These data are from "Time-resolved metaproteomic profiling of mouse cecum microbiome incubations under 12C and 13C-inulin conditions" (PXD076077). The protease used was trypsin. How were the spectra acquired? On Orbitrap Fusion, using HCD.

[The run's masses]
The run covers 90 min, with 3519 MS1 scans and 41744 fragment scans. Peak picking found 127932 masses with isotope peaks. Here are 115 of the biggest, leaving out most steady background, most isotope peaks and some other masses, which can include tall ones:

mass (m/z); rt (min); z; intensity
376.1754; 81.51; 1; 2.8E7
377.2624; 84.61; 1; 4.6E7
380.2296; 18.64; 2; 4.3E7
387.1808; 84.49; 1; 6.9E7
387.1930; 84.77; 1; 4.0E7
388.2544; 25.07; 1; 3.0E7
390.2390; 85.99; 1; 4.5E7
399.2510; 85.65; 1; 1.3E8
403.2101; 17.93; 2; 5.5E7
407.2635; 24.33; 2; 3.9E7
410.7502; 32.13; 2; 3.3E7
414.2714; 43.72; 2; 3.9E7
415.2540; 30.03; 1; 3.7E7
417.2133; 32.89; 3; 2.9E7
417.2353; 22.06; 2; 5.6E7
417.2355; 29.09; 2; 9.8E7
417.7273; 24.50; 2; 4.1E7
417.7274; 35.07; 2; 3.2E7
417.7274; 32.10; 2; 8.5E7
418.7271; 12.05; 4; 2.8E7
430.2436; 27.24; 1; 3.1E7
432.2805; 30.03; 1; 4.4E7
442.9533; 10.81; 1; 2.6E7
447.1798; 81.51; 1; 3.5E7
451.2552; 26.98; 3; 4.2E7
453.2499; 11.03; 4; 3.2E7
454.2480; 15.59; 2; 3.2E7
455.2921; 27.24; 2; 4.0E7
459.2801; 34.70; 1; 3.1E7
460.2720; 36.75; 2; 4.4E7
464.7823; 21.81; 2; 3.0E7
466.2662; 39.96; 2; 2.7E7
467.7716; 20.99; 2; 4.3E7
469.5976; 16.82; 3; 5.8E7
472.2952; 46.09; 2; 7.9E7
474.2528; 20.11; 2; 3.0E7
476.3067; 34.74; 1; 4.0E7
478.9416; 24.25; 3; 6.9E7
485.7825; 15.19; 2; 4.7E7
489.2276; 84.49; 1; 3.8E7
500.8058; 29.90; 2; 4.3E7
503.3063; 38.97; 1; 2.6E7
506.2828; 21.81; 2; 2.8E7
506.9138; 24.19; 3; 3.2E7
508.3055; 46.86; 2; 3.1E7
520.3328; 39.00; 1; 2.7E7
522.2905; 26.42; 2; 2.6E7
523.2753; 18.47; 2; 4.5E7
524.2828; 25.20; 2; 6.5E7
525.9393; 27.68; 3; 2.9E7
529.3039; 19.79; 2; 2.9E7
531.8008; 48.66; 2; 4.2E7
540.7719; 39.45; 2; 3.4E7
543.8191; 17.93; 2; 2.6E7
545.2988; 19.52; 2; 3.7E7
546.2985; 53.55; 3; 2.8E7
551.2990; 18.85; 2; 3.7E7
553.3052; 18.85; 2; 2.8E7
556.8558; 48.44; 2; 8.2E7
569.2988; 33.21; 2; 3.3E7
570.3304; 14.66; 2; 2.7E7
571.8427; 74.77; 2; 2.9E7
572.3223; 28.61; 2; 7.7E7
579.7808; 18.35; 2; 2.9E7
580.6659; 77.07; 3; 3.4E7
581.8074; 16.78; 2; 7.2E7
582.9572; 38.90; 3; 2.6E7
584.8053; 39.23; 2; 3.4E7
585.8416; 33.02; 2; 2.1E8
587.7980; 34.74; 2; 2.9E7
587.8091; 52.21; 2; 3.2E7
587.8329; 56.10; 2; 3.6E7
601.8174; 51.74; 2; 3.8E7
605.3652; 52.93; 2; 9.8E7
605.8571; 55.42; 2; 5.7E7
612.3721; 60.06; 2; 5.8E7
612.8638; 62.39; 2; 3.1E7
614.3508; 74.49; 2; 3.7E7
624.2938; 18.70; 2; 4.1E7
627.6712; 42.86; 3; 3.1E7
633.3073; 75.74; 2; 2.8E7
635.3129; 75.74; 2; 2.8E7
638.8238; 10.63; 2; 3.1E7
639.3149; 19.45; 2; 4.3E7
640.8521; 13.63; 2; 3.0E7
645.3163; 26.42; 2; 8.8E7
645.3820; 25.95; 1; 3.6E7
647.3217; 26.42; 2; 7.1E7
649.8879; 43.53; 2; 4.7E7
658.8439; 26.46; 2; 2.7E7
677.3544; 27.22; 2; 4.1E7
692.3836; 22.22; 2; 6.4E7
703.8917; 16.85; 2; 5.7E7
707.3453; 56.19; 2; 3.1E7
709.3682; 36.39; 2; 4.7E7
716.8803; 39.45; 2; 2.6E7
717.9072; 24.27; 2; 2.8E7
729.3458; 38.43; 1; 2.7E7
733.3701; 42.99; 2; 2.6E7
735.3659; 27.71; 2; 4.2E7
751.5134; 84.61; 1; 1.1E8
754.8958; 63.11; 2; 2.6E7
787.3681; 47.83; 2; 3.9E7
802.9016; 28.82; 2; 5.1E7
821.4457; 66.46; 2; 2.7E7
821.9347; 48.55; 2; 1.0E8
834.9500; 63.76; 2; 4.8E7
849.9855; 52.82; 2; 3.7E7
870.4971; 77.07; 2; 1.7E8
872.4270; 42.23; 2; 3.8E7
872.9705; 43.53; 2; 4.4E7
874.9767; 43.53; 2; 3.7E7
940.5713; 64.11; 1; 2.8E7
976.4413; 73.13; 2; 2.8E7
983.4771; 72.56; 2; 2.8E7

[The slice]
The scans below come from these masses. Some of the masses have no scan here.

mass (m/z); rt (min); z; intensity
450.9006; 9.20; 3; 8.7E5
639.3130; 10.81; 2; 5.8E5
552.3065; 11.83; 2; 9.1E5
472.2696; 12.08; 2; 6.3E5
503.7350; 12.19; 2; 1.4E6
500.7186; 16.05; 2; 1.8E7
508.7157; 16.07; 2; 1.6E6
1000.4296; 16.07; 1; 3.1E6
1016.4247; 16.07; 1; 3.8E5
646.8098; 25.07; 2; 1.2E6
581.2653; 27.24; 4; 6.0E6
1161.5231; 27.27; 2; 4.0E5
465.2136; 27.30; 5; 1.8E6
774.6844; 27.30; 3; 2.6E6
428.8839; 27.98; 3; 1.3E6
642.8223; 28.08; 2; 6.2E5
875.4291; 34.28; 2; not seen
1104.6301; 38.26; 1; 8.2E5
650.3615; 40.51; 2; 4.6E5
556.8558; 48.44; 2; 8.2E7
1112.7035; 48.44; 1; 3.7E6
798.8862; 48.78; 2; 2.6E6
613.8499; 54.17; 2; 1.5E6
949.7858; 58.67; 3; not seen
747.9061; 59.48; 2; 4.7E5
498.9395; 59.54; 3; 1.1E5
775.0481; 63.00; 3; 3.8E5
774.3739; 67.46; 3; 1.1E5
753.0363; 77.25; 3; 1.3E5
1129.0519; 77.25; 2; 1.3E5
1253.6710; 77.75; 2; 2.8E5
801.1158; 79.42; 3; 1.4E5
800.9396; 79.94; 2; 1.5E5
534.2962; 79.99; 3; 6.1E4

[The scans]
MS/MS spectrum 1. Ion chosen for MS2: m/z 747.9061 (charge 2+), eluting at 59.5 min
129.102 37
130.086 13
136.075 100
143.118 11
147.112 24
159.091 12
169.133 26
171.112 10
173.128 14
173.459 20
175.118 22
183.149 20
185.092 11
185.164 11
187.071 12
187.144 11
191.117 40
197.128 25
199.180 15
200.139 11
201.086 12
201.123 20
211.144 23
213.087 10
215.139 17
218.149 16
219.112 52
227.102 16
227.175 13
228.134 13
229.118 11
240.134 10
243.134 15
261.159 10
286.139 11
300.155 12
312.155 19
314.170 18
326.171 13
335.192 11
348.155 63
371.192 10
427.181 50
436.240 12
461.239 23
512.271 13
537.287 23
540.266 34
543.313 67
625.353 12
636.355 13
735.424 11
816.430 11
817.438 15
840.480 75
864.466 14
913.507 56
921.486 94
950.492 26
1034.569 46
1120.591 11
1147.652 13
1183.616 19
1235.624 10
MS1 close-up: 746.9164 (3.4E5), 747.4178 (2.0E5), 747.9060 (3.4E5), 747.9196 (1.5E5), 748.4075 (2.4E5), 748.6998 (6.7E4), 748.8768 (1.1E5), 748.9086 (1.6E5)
Peak identities:
  129.102 y1-H2O+
  130.086 y1-NH3+
  147.112 y1+
  191.117 a2+
  219.112 b2+
  286.139 internal GEV
  300.155 internal LGE
  314.170 internal AEL
  335.192 y3+
  348.155 b3+
  436.240 y4+
  461.239 b4+
  537.287 y5+
  636.355 y6+
  735.424 y7+
  864.466 y8+
  921.486 y9+
  1034.569 y10+
  1147.652 y11+
Potential peptides:
* FAELLGEVVTTSTK	99%

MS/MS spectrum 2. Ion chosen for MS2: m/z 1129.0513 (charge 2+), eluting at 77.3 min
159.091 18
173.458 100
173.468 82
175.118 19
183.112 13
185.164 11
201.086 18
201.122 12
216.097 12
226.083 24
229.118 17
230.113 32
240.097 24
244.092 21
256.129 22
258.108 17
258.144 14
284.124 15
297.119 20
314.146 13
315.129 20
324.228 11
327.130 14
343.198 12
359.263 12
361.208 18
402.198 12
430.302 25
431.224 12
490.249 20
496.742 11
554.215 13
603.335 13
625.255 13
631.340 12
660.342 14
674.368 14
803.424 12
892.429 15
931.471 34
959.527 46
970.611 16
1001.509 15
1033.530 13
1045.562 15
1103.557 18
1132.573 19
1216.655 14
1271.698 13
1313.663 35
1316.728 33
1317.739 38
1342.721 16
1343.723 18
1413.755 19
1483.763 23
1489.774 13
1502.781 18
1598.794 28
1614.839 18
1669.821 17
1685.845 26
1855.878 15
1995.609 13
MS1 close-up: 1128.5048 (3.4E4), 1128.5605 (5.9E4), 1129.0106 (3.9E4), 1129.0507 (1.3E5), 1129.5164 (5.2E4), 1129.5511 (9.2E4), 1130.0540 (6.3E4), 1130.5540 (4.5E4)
Peak identities:
  216.097 a2+
  226.083 b2-H2O+
  230.113 internal SAA
  244.092 b2+
  297.119 b3-H2O+
  314.146 internal QAN
  315.129 b3+
  343.198 y3-H2O+
  361.208 y3+
  490.249 y4+
  554.215 b5-H2O+
  603.335 y5+
  625.255 b6-H2O+
  674.368 y6+
  931.471 y8+
  1271.698 y11+
  1342.721 y12+
  1343.723 y12+ 13C
  1413.755 y13+
  1483.763 y14-NH3+
  1614.839 y15+
  1685.845 y16+
Potential peptides:
* ENAEQANSAANLIEQAIEDVK	99%

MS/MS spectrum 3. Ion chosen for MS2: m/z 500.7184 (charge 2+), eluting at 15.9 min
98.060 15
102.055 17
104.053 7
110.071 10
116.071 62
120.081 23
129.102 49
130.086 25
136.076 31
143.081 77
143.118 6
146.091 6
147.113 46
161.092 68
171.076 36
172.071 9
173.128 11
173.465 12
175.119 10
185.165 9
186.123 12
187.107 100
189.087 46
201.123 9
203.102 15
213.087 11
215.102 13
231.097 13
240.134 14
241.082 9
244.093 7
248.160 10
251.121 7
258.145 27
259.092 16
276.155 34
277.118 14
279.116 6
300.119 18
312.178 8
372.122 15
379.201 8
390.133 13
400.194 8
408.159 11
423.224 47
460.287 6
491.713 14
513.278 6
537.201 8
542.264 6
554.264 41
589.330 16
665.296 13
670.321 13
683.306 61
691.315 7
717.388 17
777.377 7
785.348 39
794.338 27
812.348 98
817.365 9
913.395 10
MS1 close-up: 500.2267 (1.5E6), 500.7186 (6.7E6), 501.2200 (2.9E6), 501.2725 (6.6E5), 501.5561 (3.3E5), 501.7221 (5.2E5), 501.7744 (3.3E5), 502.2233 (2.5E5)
Peak identities:
  102.055 immonium E
  104.053 immonium M
  120.081 immonium F
  129.102 y1-H2O+
  130.086 y1-NH3+
  147.113 y1+
  161.092 a2+
  171.076 b2-H2O+
  189.087 b2+
  203.102 internal TE-CO
  213.087 internal TE-H2O
  231.097 internal TE
  241.082 internal EE-H2O
  251.121 internal MF-CO
  258.145 y2-H2O+
  259.092 internal EE
  276.155 y2+
  277.118 internal FE
  279.116 internal MF
  300.119 b3-H2O+
  372.122 internal EEM-H2O
  390.133 internal EEM
  408.159 internal EMF
  423.224 y3+
  491.713 parent-H2O++
  537.201 internal EEMF
  554.264 y4+
  665.296 y5-H2O+
  683.306 y5+
  794.338 y6-H2O+
  812.348 y6+
  913.395 y7+
Potential peptides:
* STEEMFEK	99%

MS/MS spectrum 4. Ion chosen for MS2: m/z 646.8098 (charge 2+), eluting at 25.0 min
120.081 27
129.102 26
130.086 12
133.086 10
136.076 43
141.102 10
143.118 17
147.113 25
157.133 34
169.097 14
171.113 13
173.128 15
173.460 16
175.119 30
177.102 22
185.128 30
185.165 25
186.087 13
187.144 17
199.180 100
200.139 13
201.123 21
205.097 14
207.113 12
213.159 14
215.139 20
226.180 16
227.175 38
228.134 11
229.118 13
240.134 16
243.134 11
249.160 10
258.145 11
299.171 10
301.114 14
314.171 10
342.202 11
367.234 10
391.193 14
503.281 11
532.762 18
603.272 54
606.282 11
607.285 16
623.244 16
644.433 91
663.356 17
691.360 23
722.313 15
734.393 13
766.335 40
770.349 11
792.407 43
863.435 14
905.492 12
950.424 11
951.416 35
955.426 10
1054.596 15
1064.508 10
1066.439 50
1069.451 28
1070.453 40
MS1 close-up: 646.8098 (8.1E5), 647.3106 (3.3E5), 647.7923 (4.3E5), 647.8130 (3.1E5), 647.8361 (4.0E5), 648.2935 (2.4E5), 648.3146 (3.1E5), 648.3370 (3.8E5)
Peak identities:
  136.076 immonium Y
  175.119 y1+
  199.180 a2+
  227.175 b2+
  301.114 internal DGQ
  342.202 b3+
  391.193 y3+
  603.272 y5+
  766.335 y6+
  951.416 y8+
  1066.439 y9+
Potential peptides:
* LLDGQYPDTDR	99%

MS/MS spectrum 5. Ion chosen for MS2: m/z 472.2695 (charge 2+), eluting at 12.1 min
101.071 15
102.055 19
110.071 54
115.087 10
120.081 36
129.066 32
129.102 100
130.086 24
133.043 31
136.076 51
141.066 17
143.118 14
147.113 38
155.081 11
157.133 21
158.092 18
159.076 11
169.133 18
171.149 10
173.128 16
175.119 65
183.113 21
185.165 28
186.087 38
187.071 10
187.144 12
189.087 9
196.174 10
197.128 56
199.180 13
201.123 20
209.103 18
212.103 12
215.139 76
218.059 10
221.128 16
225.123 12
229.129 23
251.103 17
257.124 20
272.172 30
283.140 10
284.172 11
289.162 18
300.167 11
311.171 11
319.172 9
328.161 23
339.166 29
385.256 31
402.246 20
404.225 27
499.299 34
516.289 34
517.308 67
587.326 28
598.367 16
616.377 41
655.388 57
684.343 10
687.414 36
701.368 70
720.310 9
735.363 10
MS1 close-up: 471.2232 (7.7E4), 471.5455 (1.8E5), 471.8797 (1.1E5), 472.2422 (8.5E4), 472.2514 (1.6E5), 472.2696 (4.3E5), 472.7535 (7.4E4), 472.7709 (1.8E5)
Peak identities:
  101.071 a2+
  129.066 b2+
  158.092 a3+
  175.119 y1+
  186.087 b3+
  229.129 a4+
  257.124 b4+
  300.167 a5+
  328.161 b5+
  404.225 y4+
  499.299 y5-H2O+
  517.308 y5+
  598.367 y6-H2O+
  616.377 y6+
  687.414 y7+
Potential peptides:
* AGGAAVIATGR	99%

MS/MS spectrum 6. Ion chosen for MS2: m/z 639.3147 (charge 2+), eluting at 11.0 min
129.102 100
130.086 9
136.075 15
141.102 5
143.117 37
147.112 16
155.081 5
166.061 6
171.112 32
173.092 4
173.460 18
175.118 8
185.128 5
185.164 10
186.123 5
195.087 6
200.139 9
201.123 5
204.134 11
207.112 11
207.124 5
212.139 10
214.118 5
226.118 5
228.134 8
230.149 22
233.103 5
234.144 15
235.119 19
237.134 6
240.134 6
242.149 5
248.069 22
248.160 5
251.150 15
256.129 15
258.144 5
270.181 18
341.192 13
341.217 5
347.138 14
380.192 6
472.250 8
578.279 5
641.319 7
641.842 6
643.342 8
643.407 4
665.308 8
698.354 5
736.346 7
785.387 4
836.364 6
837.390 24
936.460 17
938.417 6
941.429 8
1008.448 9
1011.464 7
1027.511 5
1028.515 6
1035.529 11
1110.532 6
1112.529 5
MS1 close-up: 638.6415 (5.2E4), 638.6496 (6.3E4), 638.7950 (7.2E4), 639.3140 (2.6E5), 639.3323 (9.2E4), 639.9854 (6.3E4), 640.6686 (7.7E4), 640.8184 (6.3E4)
Peak identities:
  129.102 y1-H2O+
  130.086 y1-NH3+
  143.117 a2+
  147.112 y1+
  171.112 b2+
  234.144 y2+
  270.181 b3+
  341.217 b4+
  836.364 y8+
  1008.448 y10+
Potential peptides:
* AVVATSAEEAN[+0.9840]SK	90%

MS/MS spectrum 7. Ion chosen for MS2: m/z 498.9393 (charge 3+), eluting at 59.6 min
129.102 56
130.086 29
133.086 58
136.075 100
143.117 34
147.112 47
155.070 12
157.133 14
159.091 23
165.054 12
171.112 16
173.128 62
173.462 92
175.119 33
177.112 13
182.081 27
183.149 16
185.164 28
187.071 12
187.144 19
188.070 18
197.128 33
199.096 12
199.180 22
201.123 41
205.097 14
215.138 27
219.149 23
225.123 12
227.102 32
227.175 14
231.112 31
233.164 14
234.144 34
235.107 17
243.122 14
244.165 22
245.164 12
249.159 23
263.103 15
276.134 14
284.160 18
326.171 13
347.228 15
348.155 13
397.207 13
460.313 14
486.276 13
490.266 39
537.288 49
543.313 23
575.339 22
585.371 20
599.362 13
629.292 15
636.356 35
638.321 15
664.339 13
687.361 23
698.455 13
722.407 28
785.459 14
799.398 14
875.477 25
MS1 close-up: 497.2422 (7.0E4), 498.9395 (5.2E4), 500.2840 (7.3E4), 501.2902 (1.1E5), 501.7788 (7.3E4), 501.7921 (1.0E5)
Same neutral mass as scan 1, at another charge and at about the same time. The peaks in common include that scan's b3+, y1+, y5+ and y6+.
Peak identities:
  129.102 y1-H2O+
  130.086 y1-NH3+
  147.112 y1+
  348.155 b3+
  537.288 y5+
  636.356 y6+
Potential peptides:
* FAELLGEVVTTSTK	90%

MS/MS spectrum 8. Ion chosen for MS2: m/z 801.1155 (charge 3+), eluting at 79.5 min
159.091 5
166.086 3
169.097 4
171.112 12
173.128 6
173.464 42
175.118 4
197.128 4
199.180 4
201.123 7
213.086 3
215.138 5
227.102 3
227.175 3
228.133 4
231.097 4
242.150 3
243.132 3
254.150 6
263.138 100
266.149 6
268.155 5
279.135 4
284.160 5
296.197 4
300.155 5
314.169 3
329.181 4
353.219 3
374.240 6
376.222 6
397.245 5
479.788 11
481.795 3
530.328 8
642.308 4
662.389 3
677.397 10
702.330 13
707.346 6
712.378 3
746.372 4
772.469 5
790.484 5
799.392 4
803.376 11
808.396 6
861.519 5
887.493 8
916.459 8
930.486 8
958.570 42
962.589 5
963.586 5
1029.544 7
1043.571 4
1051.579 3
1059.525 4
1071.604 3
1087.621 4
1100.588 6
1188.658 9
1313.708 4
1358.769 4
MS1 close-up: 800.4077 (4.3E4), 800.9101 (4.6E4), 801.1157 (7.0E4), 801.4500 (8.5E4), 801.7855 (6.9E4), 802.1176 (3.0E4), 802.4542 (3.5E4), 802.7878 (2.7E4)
Peak identities:
  171.112 b2+
  242.150 b3+
  329.181 b4+
  374.240 y3+
  479.788 y9++
  530.328 y5+
  677.397 y6+
  746.372 b9+
  790.484 y7+
  799.392 b10-H2O+
  861.519 y8+
  930.486 b11+
  958.570 y9+
  1043.571 b12+
  1087.621 y10+
  1100.588 b13+
  1188.658 y11+
  1358.769 y13+
Potential peptides:
* GLASSSGVSALLGITEPALFGVNLK	99%

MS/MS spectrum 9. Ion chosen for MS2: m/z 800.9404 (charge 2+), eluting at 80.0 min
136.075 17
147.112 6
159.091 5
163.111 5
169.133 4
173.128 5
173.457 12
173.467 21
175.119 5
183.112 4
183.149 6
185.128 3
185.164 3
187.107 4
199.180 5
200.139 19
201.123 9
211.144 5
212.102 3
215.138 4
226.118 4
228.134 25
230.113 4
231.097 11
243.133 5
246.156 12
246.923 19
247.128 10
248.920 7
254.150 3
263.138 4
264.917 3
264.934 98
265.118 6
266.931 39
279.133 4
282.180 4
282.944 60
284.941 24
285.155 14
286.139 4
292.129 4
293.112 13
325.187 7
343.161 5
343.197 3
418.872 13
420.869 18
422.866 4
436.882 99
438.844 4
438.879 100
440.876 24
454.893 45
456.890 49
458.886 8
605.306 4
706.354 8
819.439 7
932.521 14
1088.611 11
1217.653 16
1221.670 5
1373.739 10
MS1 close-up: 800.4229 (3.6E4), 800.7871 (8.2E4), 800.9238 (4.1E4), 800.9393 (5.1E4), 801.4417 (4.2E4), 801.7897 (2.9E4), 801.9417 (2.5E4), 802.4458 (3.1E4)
Peak identities:
  175.119 y1+
  200.139 a2+
  228.134 b2+
  246.156 y2+
  285.155 b3+
  605.306 y5+
  706.354 y6+
  819.439 y7+
  932.521 y8+
  1088.611 y10+
  1217.653 y11+
  1373.739 y13+
Potential peptides:
* NLGVEGVLLTMLDAR	90%

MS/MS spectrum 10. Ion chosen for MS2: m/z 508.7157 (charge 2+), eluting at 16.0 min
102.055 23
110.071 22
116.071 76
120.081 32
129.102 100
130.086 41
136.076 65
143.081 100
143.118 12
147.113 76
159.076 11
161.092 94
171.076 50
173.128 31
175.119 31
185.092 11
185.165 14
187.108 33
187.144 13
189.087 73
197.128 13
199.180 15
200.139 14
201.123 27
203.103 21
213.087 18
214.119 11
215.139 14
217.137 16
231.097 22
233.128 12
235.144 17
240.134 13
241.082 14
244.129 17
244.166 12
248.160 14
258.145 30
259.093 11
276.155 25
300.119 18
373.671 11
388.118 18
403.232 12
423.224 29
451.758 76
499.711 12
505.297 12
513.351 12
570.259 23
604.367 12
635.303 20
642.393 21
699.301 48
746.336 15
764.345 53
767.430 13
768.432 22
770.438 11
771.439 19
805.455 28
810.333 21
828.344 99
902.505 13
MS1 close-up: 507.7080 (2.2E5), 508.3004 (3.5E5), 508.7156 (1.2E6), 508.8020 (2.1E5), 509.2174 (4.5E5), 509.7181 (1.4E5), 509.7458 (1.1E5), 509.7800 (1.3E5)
Against scan 3, this peptide measures about 15.99 Da heavier. The peaks in common include that scan's b2+, y1+, y2+ and y3+. Moved by the same mass: that scan's y4+ to 570.259, y5+ to 699.301, y6+ to 828.344.
Peak identities:
  102.055 immonium E
  120.081 immonium F
  129.102 y1-H2O+
  130.086 y1-NH3+
  147.113 y1+
  161.092 a2+
  171.076 b2-H2O+
  189.087 b2+
  258.145 y2-H2O+
  276.155 y2+
  300.119 b3-H2O+
  423.224 y3+
  499.711 parent-H2O++
  570.259 y4+
  635.303 y5-CH4SO+
  699.301 y5+
  764.345 y6-CH4SO+
  810.333 y6-H2O+
  828.344 y6+
Potential peptides:
* STEEM[+15.9949]FEK	99%

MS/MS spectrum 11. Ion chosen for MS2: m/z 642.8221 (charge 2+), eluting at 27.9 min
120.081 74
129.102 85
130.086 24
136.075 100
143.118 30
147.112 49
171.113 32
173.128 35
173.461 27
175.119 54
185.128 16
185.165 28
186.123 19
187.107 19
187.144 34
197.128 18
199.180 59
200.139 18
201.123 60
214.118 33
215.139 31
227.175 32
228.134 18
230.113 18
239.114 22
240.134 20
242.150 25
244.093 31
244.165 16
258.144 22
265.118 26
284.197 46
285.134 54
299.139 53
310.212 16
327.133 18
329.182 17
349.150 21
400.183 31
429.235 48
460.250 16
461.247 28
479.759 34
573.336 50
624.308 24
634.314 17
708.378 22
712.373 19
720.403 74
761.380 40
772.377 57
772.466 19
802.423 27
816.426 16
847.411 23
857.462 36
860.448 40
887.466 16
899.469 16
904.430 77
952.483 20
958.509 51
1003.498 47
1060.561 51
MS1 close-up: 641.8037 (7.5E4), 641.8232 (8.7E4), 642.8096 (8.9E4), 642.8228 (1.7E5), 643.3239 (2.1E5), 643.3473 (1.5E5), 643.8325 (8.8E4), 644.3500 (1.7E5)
Peak identities:
  120.081 immonium F
  136.075 immonium Y
  175.119 y1+
  299.139 a2+
  327.133 b2+
  400.183 a3+
  429.235 y7++
  479.759 y8++
  573.336 y5+
  634.314 parent-NH3++
  720.403 y6+
  857.462 y7+
  958.509 y8+
Potential peptides:
* YYTHFTSPIR	99%

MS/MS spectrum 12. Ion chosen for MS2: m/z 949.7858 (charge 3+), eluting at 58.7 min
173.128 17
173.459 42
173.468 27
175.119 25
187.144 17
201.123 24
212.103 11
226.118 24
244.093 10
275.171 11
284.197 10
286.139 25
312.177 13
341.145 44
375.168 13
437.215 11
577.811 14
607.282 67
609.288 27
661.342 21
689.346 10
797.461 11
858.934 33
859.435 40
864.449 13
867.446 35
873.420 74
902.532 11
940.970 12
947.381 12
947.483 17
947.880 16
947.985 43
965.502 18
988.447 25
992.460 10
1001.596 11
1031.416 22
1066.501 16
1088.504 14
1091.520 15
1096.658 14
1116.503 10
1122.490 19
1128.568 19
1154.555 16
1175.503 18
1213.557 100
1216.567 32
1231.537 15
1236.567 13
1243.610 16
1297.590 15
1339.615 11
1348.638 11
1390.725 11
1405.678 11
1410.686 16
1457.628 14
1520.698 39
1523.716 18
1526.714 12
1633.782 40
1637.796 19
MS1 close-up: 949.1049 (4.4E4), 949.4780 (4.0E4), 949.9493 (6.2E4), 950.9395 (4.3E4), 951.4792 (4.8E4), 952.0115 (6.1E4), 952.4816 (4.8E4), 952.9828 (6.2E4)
Peak identities:
  175.119 y1+
  286.139 b3+
  312.177 y2+
  341.145 internal PQD
  437.215 y7++
  607.282 y10++
  661.342 y5+
  873.420 y7+
  965.502 b10+
  988.447 y8+
  1116.503 y9+
  1128.568 b11+
  1213.557 y10+
  1405.678 b13+
  1520.698 b14+
  1633.782 b15+
Potential peptides:
* GLDISGVSHVYNYDIPQDPDSYVHR selected as M+1	99%

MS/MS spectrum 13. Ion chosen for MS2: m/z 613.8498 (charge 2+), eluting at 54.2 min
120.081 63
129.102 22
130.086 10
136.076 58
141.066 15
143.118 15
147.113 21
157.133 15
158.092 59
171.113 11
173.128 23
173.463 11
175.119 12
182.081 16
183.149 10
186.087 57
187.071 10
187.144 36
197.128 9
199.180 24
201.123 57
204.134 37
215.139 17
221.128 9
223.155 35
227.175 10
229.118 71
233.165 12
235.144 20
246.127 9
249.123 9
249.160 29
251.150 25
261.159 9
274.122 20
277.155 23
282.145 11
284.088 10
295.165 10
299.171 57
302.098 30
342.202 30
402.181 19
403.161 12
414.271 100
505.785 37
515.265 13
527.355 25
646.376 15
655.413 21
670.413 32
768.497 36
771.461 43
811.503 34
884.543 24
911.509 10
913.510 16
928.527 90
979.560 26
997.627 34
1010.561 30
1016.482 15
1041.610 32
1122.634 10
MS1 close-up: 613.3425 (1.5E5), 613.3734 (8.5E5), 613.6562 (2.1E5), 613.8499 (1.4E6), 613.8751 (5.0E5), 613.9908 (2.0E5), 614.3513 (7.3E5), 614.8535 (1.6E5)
Peak identities:
  129.102 y1-H2O+
  130.086 y1-NH3+
  147.113 y1+
  158.092 a2+
  186.087 b2+
  204.134 y2+
  282.145 b3-NH3+
  299.171 b3+
  402.181 internal C[+57.0215]LQ
  414.271 y4+
  515.265 internal IC[+57.0215]LQ
  527.355 y5+
  655.413 y6+
  768.497 y7+
  911.509 y8-NH3+
  928.527 y8+
  1041.610 y9+
Potential peptides:
* NAIC[+57.0215]LQLPIGK	50%
* NAIC[+57.0215]IQLPIGK	50%
Leucine and isoleucine cannot be told apart here.

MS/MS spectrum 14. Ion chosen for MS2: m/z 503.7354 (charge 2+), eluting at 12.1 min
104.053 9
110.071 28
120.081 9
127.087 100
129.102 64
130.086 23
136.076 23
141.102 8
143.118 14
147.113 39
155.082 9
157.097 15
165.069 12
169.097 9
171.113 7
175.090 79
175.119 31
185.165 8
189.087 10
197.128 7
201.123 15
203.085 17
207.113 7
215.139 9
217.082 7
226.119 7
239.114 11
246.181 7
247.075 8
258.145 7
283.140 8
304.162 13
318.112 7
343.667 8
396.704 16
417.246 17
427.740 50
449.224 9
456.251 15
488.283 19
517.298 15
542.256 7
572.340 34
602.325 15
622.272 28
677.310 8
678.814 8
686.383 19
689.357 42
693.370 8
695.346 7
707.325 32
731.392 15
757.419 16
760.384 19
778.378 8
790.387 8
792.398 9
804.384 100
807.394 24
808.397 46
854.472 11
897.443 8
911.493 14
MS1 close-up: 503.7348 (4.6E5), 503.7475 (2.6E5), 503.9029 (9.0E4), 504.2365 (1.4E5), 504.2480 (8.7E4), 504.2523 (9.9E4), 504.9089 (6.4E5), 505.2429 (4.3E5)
Peak identities:
  104.053 immonium M
  175.090 a2+
  175.119 y1+
  203.085 b2+
  304.162 y2+
  318.112 b3+
  417.246 y3+
  488.283 y4+
  602.325 y5+
  689.357 y6+
  804.384 y7+
Potential peptides:
* AMDSNAIER	99%

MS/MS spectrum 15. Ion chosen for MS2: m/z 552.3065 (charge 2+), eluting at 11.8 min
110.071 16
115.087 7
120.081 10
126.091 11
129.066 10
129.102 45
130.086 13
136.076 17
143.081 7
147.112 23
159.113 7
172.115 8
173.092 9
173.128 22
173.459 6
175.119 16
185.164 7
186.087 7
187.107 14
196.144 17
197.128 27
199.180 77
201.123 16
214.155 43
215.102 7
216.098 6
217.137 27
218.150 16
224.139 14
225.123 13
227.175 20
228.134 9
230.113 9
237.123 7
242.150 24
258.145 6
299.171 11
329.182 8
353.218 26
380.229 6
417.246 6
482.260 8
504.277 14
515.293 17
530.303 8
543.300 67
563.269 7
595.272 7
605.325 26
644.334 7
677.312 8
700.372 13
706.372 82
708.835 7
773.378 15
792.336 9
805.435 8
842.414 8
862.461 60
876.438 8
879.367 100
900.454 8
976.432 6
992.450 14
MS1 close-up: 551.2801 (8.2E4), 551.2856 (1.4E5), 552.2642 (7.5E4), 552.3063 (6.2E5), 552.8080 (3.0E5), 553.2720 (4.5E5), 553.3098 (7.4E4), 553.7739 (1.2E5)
Peak identities:
  129.102 y1-H2O+
  130.086 y1-NH3+
  147.112 y1+
  201.123 y2-NH3+
  214.155 a2+
  218.150 y2+
  224.139 b2-H2O+
  225.123 b2-NH3+
  242.150 b2+
  258.145 internal GVT
  299.171 b3+
  329.182 y3-NH3+
  380.229 b4-H2O+
  417.246 y4+
  482.260 b5-NH3+
  504.277 y5+
  543.300 parent-H2O++
  605.325 y6+
  706.372 y7+
  805.435 y8+
  862.461 y9+
Potential peptides:
* QLGVTTSAQAK	99%

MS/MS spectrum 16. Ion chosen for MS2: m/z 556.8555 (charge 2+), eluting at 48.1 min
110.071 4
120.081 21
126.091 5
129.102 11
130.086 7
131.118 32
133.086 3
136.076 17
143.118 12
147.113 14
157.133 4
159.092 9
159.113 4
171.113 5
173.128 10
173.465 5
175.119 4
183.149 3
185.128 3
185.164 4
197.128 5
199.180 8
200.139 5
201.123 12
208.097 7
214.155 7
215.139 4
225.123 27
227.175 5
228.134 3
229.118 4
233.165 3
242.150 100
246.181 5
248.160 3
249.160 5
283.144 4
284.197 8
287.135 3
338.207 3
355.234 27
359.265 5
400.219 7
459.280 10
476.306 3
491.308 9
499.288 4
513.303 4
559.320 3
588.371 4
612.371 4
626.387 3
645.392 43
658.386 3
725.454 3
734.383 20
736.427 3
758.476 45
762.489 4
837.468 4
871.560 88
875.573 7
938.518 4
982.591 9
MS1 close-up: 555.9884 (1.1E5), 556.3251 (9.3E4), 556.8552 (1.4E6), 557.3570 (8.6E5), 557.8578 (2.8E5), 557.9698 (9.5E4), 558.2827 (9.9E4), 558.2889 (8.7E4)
Peak identities:
  129.102 y1-H2O+
  130.086 y1-NH3+
  143.118 internal IG-CO
  147.113 y1+
  171.113 internal IG
  199.180 internal LI-CO
  214.155 a2+
  225.123 b2-NH3+
  227.175 internal LI
  242.150 b2+
  246.181 y2+
  284.197 internal LIG
  287.135 internal GTQ
  338.207 b3-NH3+
  355.234 b3+
  359.265 y3+
  400.219 internal IGTQ
  491.308 y9-H2O++
  588.371 y5+
  626.387 b6+
  645.392 y6+
  758.476 y7+
  871.560 y8+
  982.591 y9-NH3+
Potential peptides:
* LQLIGTQLVK	99%

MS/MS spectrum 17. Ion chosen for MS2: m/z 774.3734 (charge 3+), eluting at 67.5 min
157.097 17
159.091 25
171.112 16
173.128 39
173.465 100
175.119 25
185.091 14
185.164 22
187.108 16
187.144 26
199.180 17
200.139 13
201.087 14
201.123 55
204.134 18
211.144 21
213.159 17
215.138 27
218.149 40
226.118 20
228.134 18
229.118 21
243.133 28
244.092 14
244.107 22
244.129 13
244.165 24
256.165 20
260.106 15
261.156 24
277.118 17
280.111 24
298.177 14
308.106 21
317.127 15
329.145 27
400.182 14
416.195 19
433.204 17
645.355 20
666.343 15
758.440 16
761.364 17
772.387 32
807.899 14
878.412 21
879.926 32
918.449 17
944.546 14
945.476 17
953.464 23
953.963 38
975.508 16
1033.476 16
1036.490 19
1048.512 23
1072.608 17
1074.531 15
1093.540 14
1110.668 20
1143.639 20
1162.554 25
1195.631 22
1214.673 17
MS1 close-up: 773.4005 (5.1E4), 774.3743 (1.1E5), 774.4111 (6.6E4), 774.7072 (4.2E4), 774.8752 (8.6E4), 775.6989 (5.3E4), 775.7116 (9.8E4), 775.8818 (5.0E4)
Peak identities:
  157.097 b2+
  200.139 y2-H2O+
  201.123 y2-NH3+
  218.149 y2+
  226.118 internal AGP
  228.134 internal GAV
  256.165 b3+
  317.127 internal GVC[+57.0215]
  416.195 b4+
  666.343 y6+
  772.387 y15++
  807.899 y16++
  879.926 y18++
  953.464 y19++
  953.963 y19++ 13C
  1033.476 y20++
  1162.554 y10+
Potential peptides:
* VGVC[+57.0215]FGSAGPGAVHLMN[+0.9840]GLYDAK	85%

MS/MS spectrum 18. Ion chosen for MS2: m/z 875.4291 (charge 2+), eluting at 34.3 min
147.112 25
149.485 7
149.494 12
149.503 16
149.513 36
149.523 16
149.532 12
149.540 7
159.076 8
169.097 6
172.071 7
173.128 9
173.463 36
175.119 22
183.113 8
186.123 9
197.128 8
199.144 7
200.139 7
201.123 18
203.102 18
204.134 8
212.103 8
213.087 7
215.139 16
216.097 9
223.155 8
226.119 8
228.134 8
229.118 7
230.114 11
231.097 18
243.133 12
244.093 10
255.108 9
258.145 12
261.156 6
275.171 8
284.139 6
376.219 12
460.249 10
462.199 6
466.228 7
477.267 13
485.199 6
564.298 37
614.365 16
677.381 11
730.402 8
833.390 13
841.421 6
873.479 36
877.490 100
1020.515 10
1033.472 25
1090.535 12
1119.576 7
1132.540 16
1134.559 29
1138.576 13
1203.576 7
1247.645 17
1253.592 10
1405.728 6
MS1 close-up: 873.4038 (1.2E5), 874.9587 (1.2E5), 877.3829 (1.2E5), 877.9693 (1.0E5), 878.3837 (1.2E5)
Peak identities:
  147.112 y1+
  203.102 a2+
  213.087 b2-H2O+
  231.097 b2+
  258.145 y2-NH3+
  275.171 y2+
  376.219 y3+
  477.267 y4+
  485.199 b5-H2O+
  564.298 y5+
  677.381 y6+
  1020.515 y9+
  1134.559 y10+
  1247.645 y11+
Potential peptides:
* TENGTLNDDIISTTQK	99%

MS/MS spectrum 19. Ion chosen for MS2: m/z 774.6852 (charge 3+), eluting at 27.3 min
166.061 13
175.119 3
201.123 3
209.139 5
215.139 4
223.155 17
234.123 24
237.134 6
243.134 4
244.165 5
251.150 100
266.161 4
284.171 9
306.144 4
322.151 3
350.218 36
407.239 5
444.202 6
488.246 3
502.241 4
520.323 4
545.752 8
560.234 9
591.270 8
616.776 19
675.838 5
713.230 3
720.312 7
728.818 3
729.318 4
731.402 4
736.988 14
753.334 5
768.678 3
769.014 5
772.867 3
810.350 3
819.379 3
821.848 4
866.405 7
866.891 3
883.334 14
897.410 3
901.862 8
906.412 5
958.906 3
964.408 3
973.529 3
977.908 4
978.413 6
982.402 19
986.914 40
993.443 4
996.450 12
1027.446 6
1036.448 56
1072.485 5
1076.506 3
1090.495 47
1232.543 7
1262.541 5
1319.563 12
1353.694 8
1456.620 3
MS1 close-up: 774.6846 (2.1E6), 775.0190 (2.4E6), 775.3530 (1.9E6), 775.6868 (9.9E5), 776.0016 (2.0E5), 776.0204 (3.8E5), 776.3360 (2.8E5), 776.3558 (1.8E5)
Peak identities:
  209.139 internal HV-CO
  223.155 a2+
  237.134 internal HV
  251.150 b2+
  266.161 y2-H2O+
  284.171 y2+
  350.218 b3+
  407.239 b4+
  444.202 y3+
  502.241 b9++
  520.323 b5+
  545.752 y9++
  591.270 y4+
  616.776 b12++
  720.312 y5+
  728.818 y13++
  729.318 y13++ 13C
  736.988 y20+++
  768.678 parent-H2O+++
  769.014 parent-NH3+++
  819.379 y6+
  821.848 y15++
  901.862 y16++
  906.412 y7+
  977.908 y18-H2O++
  978.413 y18-H2O++ 13C
  986.914 y18++
  993.443 y8+
  1027.446 y19-H2O++
  1036.448 y19++
  1072.485 y9-H2O+
  1090.495 y9+
  1232.543 b12+
  1262.541 y11+
  1319.563 y12+
  1456.620 y13+
Potential peptides:
* LHVGIC[+57.0215]GEHGGDPSSVEFC[+57.0215]HK	99%

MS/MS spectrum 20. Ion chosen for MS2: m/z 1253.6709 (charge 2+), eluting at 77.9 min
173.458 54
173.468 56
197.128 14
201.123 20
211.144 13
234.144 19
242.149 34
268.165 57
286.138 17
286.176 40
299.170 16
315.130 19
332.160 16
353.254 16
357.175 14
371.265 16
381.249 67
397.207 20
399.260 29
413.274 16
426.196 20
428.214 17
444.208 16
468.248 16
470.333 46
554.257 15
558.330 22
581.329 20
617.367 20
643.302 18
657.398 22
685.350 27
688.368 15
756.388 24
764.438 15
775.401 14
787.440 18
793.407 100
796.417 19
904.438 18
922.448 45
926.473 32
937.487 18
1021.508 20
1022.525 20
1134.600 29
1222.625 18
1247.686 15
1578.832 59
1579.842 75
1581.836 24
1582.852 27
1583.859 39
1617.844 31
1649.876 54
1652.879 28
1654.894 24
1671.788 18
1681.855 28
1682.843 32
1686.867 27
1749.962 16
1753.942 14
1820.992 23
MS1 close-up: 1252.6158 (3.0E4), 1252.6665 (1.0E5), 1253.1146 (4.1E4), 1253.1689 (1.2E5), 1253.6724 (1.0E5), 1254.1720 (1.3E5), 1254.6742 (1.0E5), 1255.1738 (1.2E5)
Peak identities:
  234.144 y2+
  242.149 b3+
  268.165 internal VAP
  286.138 internal DGI
  332.160 internal PAY
  357.175 internal DGIA
  468.248 y4+
  554.257 b7-H2O+
  558.330 internal PAYLL
  581.329 y5+
  657.398 internal PAYLLV
  685.350 b8+
  756.388 b9+
  775.401 y7-H2O+
  793.407 y7+
  904.438 y8-H2O+
  922.448 y8+
  1021.508 y9+
  1134.600 y10+
  1247.686 y11+
  1578.832 y14+
  1579.842 y14+ 13C
  1649.876 y15+
Potential peptides:
* GIAASDGIAVAPAYLLVEPDLSFSK selected as M+2	98%

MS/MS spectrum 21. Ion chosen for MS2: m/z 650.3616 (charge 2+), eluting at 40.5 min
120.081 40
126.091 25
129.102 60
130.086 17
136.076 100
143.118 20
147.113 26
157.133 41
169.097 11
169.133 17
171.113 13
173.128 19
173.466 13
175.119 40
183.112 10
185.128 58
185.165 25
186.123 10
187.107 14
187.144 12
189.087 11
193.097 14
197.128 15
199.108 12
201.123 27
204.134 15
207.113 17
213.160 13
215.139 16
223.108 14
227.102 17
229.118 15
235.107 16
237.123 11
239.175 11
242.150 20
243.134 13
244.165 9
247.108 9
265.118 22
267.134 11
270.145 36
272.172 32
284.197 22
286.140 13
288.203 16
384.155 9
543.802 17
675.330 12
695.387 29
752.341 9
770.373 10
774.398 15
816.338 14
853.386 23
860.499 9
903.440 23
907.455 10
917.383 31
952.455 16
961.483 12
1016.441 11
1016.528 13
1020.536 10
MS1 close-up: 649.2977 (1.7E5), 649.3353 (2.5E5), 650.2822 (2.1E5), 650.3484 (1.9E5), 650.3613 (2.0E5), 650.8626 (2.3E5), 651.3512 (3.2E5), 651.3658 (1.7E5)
Peak identities:
  129.102 y1-H2O+
  130.086 y1-NH3+
  147.113 y1+
  157.133 a2+
  185.128 b2+
  284.197 b3+
  675.330 y6+
  774.398 y7+
  903.440 y8+
  1016.528 y9+
Potential peptides:
* IAVLEVDEANVK	99%

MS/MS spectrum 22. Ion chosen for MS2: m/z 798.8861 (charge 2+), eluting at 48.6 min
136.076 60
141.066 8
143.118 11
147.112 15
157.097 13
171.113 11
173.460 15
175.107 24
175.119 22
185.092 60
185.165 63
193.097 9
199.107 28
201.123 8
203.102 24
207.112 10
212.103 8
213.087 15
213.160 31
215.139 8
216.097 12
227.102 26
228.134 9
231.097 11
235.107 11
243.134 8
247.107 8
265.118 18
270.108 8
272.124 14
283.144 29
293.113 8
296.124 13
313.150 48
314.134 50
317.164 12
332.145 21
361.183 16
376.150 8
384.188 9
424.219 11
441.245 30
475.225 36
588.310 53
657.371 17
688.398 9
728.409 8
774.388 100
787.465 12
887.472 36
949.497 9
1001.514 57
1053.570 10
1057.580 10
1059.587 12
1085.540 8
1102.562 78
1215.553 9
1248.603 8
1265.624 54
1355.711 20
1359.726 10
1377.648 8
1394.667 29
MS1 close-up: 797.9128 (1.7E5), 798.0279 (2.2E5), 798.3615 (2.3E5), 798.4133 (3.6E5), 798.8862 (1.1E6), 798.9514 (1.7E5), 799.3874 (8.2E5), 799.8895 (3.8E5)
Peak identities: no assignments
Potential peptides: no peptide assigned

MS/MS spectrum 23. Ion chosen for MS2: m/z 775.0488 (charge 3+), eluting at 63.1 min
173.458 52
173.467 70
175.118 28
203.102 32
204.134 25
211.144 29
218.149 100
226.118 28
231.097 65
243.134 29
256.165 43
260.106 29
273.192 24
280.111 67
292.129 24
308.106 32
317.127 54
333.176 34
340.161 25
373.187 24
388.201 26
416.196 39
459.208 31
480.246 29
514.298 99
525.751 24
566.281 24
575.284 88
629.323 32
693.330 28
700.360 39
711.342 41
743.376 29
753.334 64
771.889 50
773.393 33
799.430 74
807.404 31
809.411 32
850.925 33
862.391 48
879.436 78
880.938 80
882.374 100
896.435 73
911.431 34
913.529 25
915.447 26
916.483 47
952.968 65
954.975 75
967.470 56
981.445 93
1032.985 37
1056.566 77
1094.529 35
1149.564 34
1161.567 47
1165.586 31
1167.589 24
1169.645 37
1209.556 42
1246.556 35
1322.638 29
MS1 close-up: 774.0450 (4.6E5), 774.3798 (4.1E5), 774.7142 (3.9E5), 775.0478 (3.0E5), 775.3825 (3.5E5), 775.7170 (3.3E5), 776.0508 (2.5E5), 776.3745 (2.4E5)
Peak identities:
  218.149 y2+
  226.118 internal AGP
  256.165 b3+
  292.129 internal FGS
  317.127 internal GVC[+57.0215]
  333.176 y3+
  388.201 a4+
  416.196 b4+
  743.376 y14++
  771.889 y15++
  807.404 y16++
  850.925 y17++
  879.436 y18++
  911.431 y8+
  952.968 y19++
  1032.985 y20++
  1161.567 y10+
Potential peptides:
* VGVC[+57.0215]FGSAGPGAVHLMNGLYDAK selected as M+3	99%

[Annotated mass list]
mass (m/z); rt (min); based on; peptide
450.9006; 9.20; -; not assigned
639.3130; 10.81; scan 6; AVVATSAEEAN[+0.9840]SK
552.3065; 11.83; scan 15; QLGVTTSAQAK
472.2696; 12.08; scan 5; AGGAAVIATGR
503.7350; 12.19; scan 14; AMDSNAIER
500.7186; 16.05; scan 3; STEEMFEK
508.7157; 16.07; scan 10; STEEM[+15.9949]FEK
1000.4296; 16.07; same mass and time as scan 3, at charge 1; STEEMFEK
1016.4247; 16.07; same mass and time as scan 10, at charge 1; STEEM[+15.9949]FEK
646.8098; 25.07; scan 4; LLDGQYPDTDR
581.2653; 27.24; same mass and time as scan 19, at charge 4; LHVGIC[+57.0215]GEHGGDPSSVEFC[+57.0215]HK
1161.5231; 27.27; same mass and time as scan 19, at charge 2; LHVGIC[+57.0215]GEHGGDPSSVEFC[+57.0215]HK
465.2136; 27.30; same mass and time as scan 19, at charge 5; LHVGIC[+57.0215]GEHGGDPSSVEFC[+57.0215]HK
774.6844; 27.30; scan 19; LHVGIC[+57.0215]GEHGGDPSSVEFC[+57.0215]HK
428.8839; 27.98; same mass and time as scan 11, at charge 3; YYTHFTSPIR
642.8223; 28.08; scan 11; YYTHFTSPIR
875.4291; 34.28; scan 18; TENGTLNDDIISTTQK
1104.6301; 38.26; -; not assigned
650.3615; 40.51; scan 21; IAVLEVDEANVK
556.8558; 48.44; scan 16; LQLIGTQLVK
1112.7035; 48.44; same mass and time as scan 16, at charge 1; LQLIGTQLVK
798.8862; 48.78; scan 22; not assigned
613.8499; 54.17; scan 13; NAIC[+57.0215]LQLPIGK (I or L uncertain)
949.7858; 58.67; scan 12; GLDISGVSHVYNYDIPQDPDSYVHR selected as M+1
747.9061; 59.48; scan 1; FAELLGEVVTTSTK
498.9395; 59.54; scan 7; FAELLGEVVTTSTK
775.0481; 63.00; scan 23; VGVC[+57.0215]FGSAGPGAVHLMNGLYDAK selected as M+3
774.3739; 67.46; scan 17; VGVC[+57.0215]FGSAGPGAVHLMN[+0.9840]GLYDAK
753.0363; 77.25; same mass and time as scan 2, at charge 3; ENAEQANSAANLIEQAIEDVK
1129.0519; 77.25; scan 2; ENAEQANSAANLIEQAIEDVK
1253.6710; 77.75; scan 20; GIAASDGIAVAPAYLLVEPDLSFSK selected as M+2
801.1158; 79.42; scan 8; GLASSSGVSALLGITEPALFGVNLK
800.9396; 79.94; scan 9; NLGVEGVLLTMLDAR
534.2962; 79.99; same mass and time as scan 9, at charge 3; NLGVEGVLLTMLDAR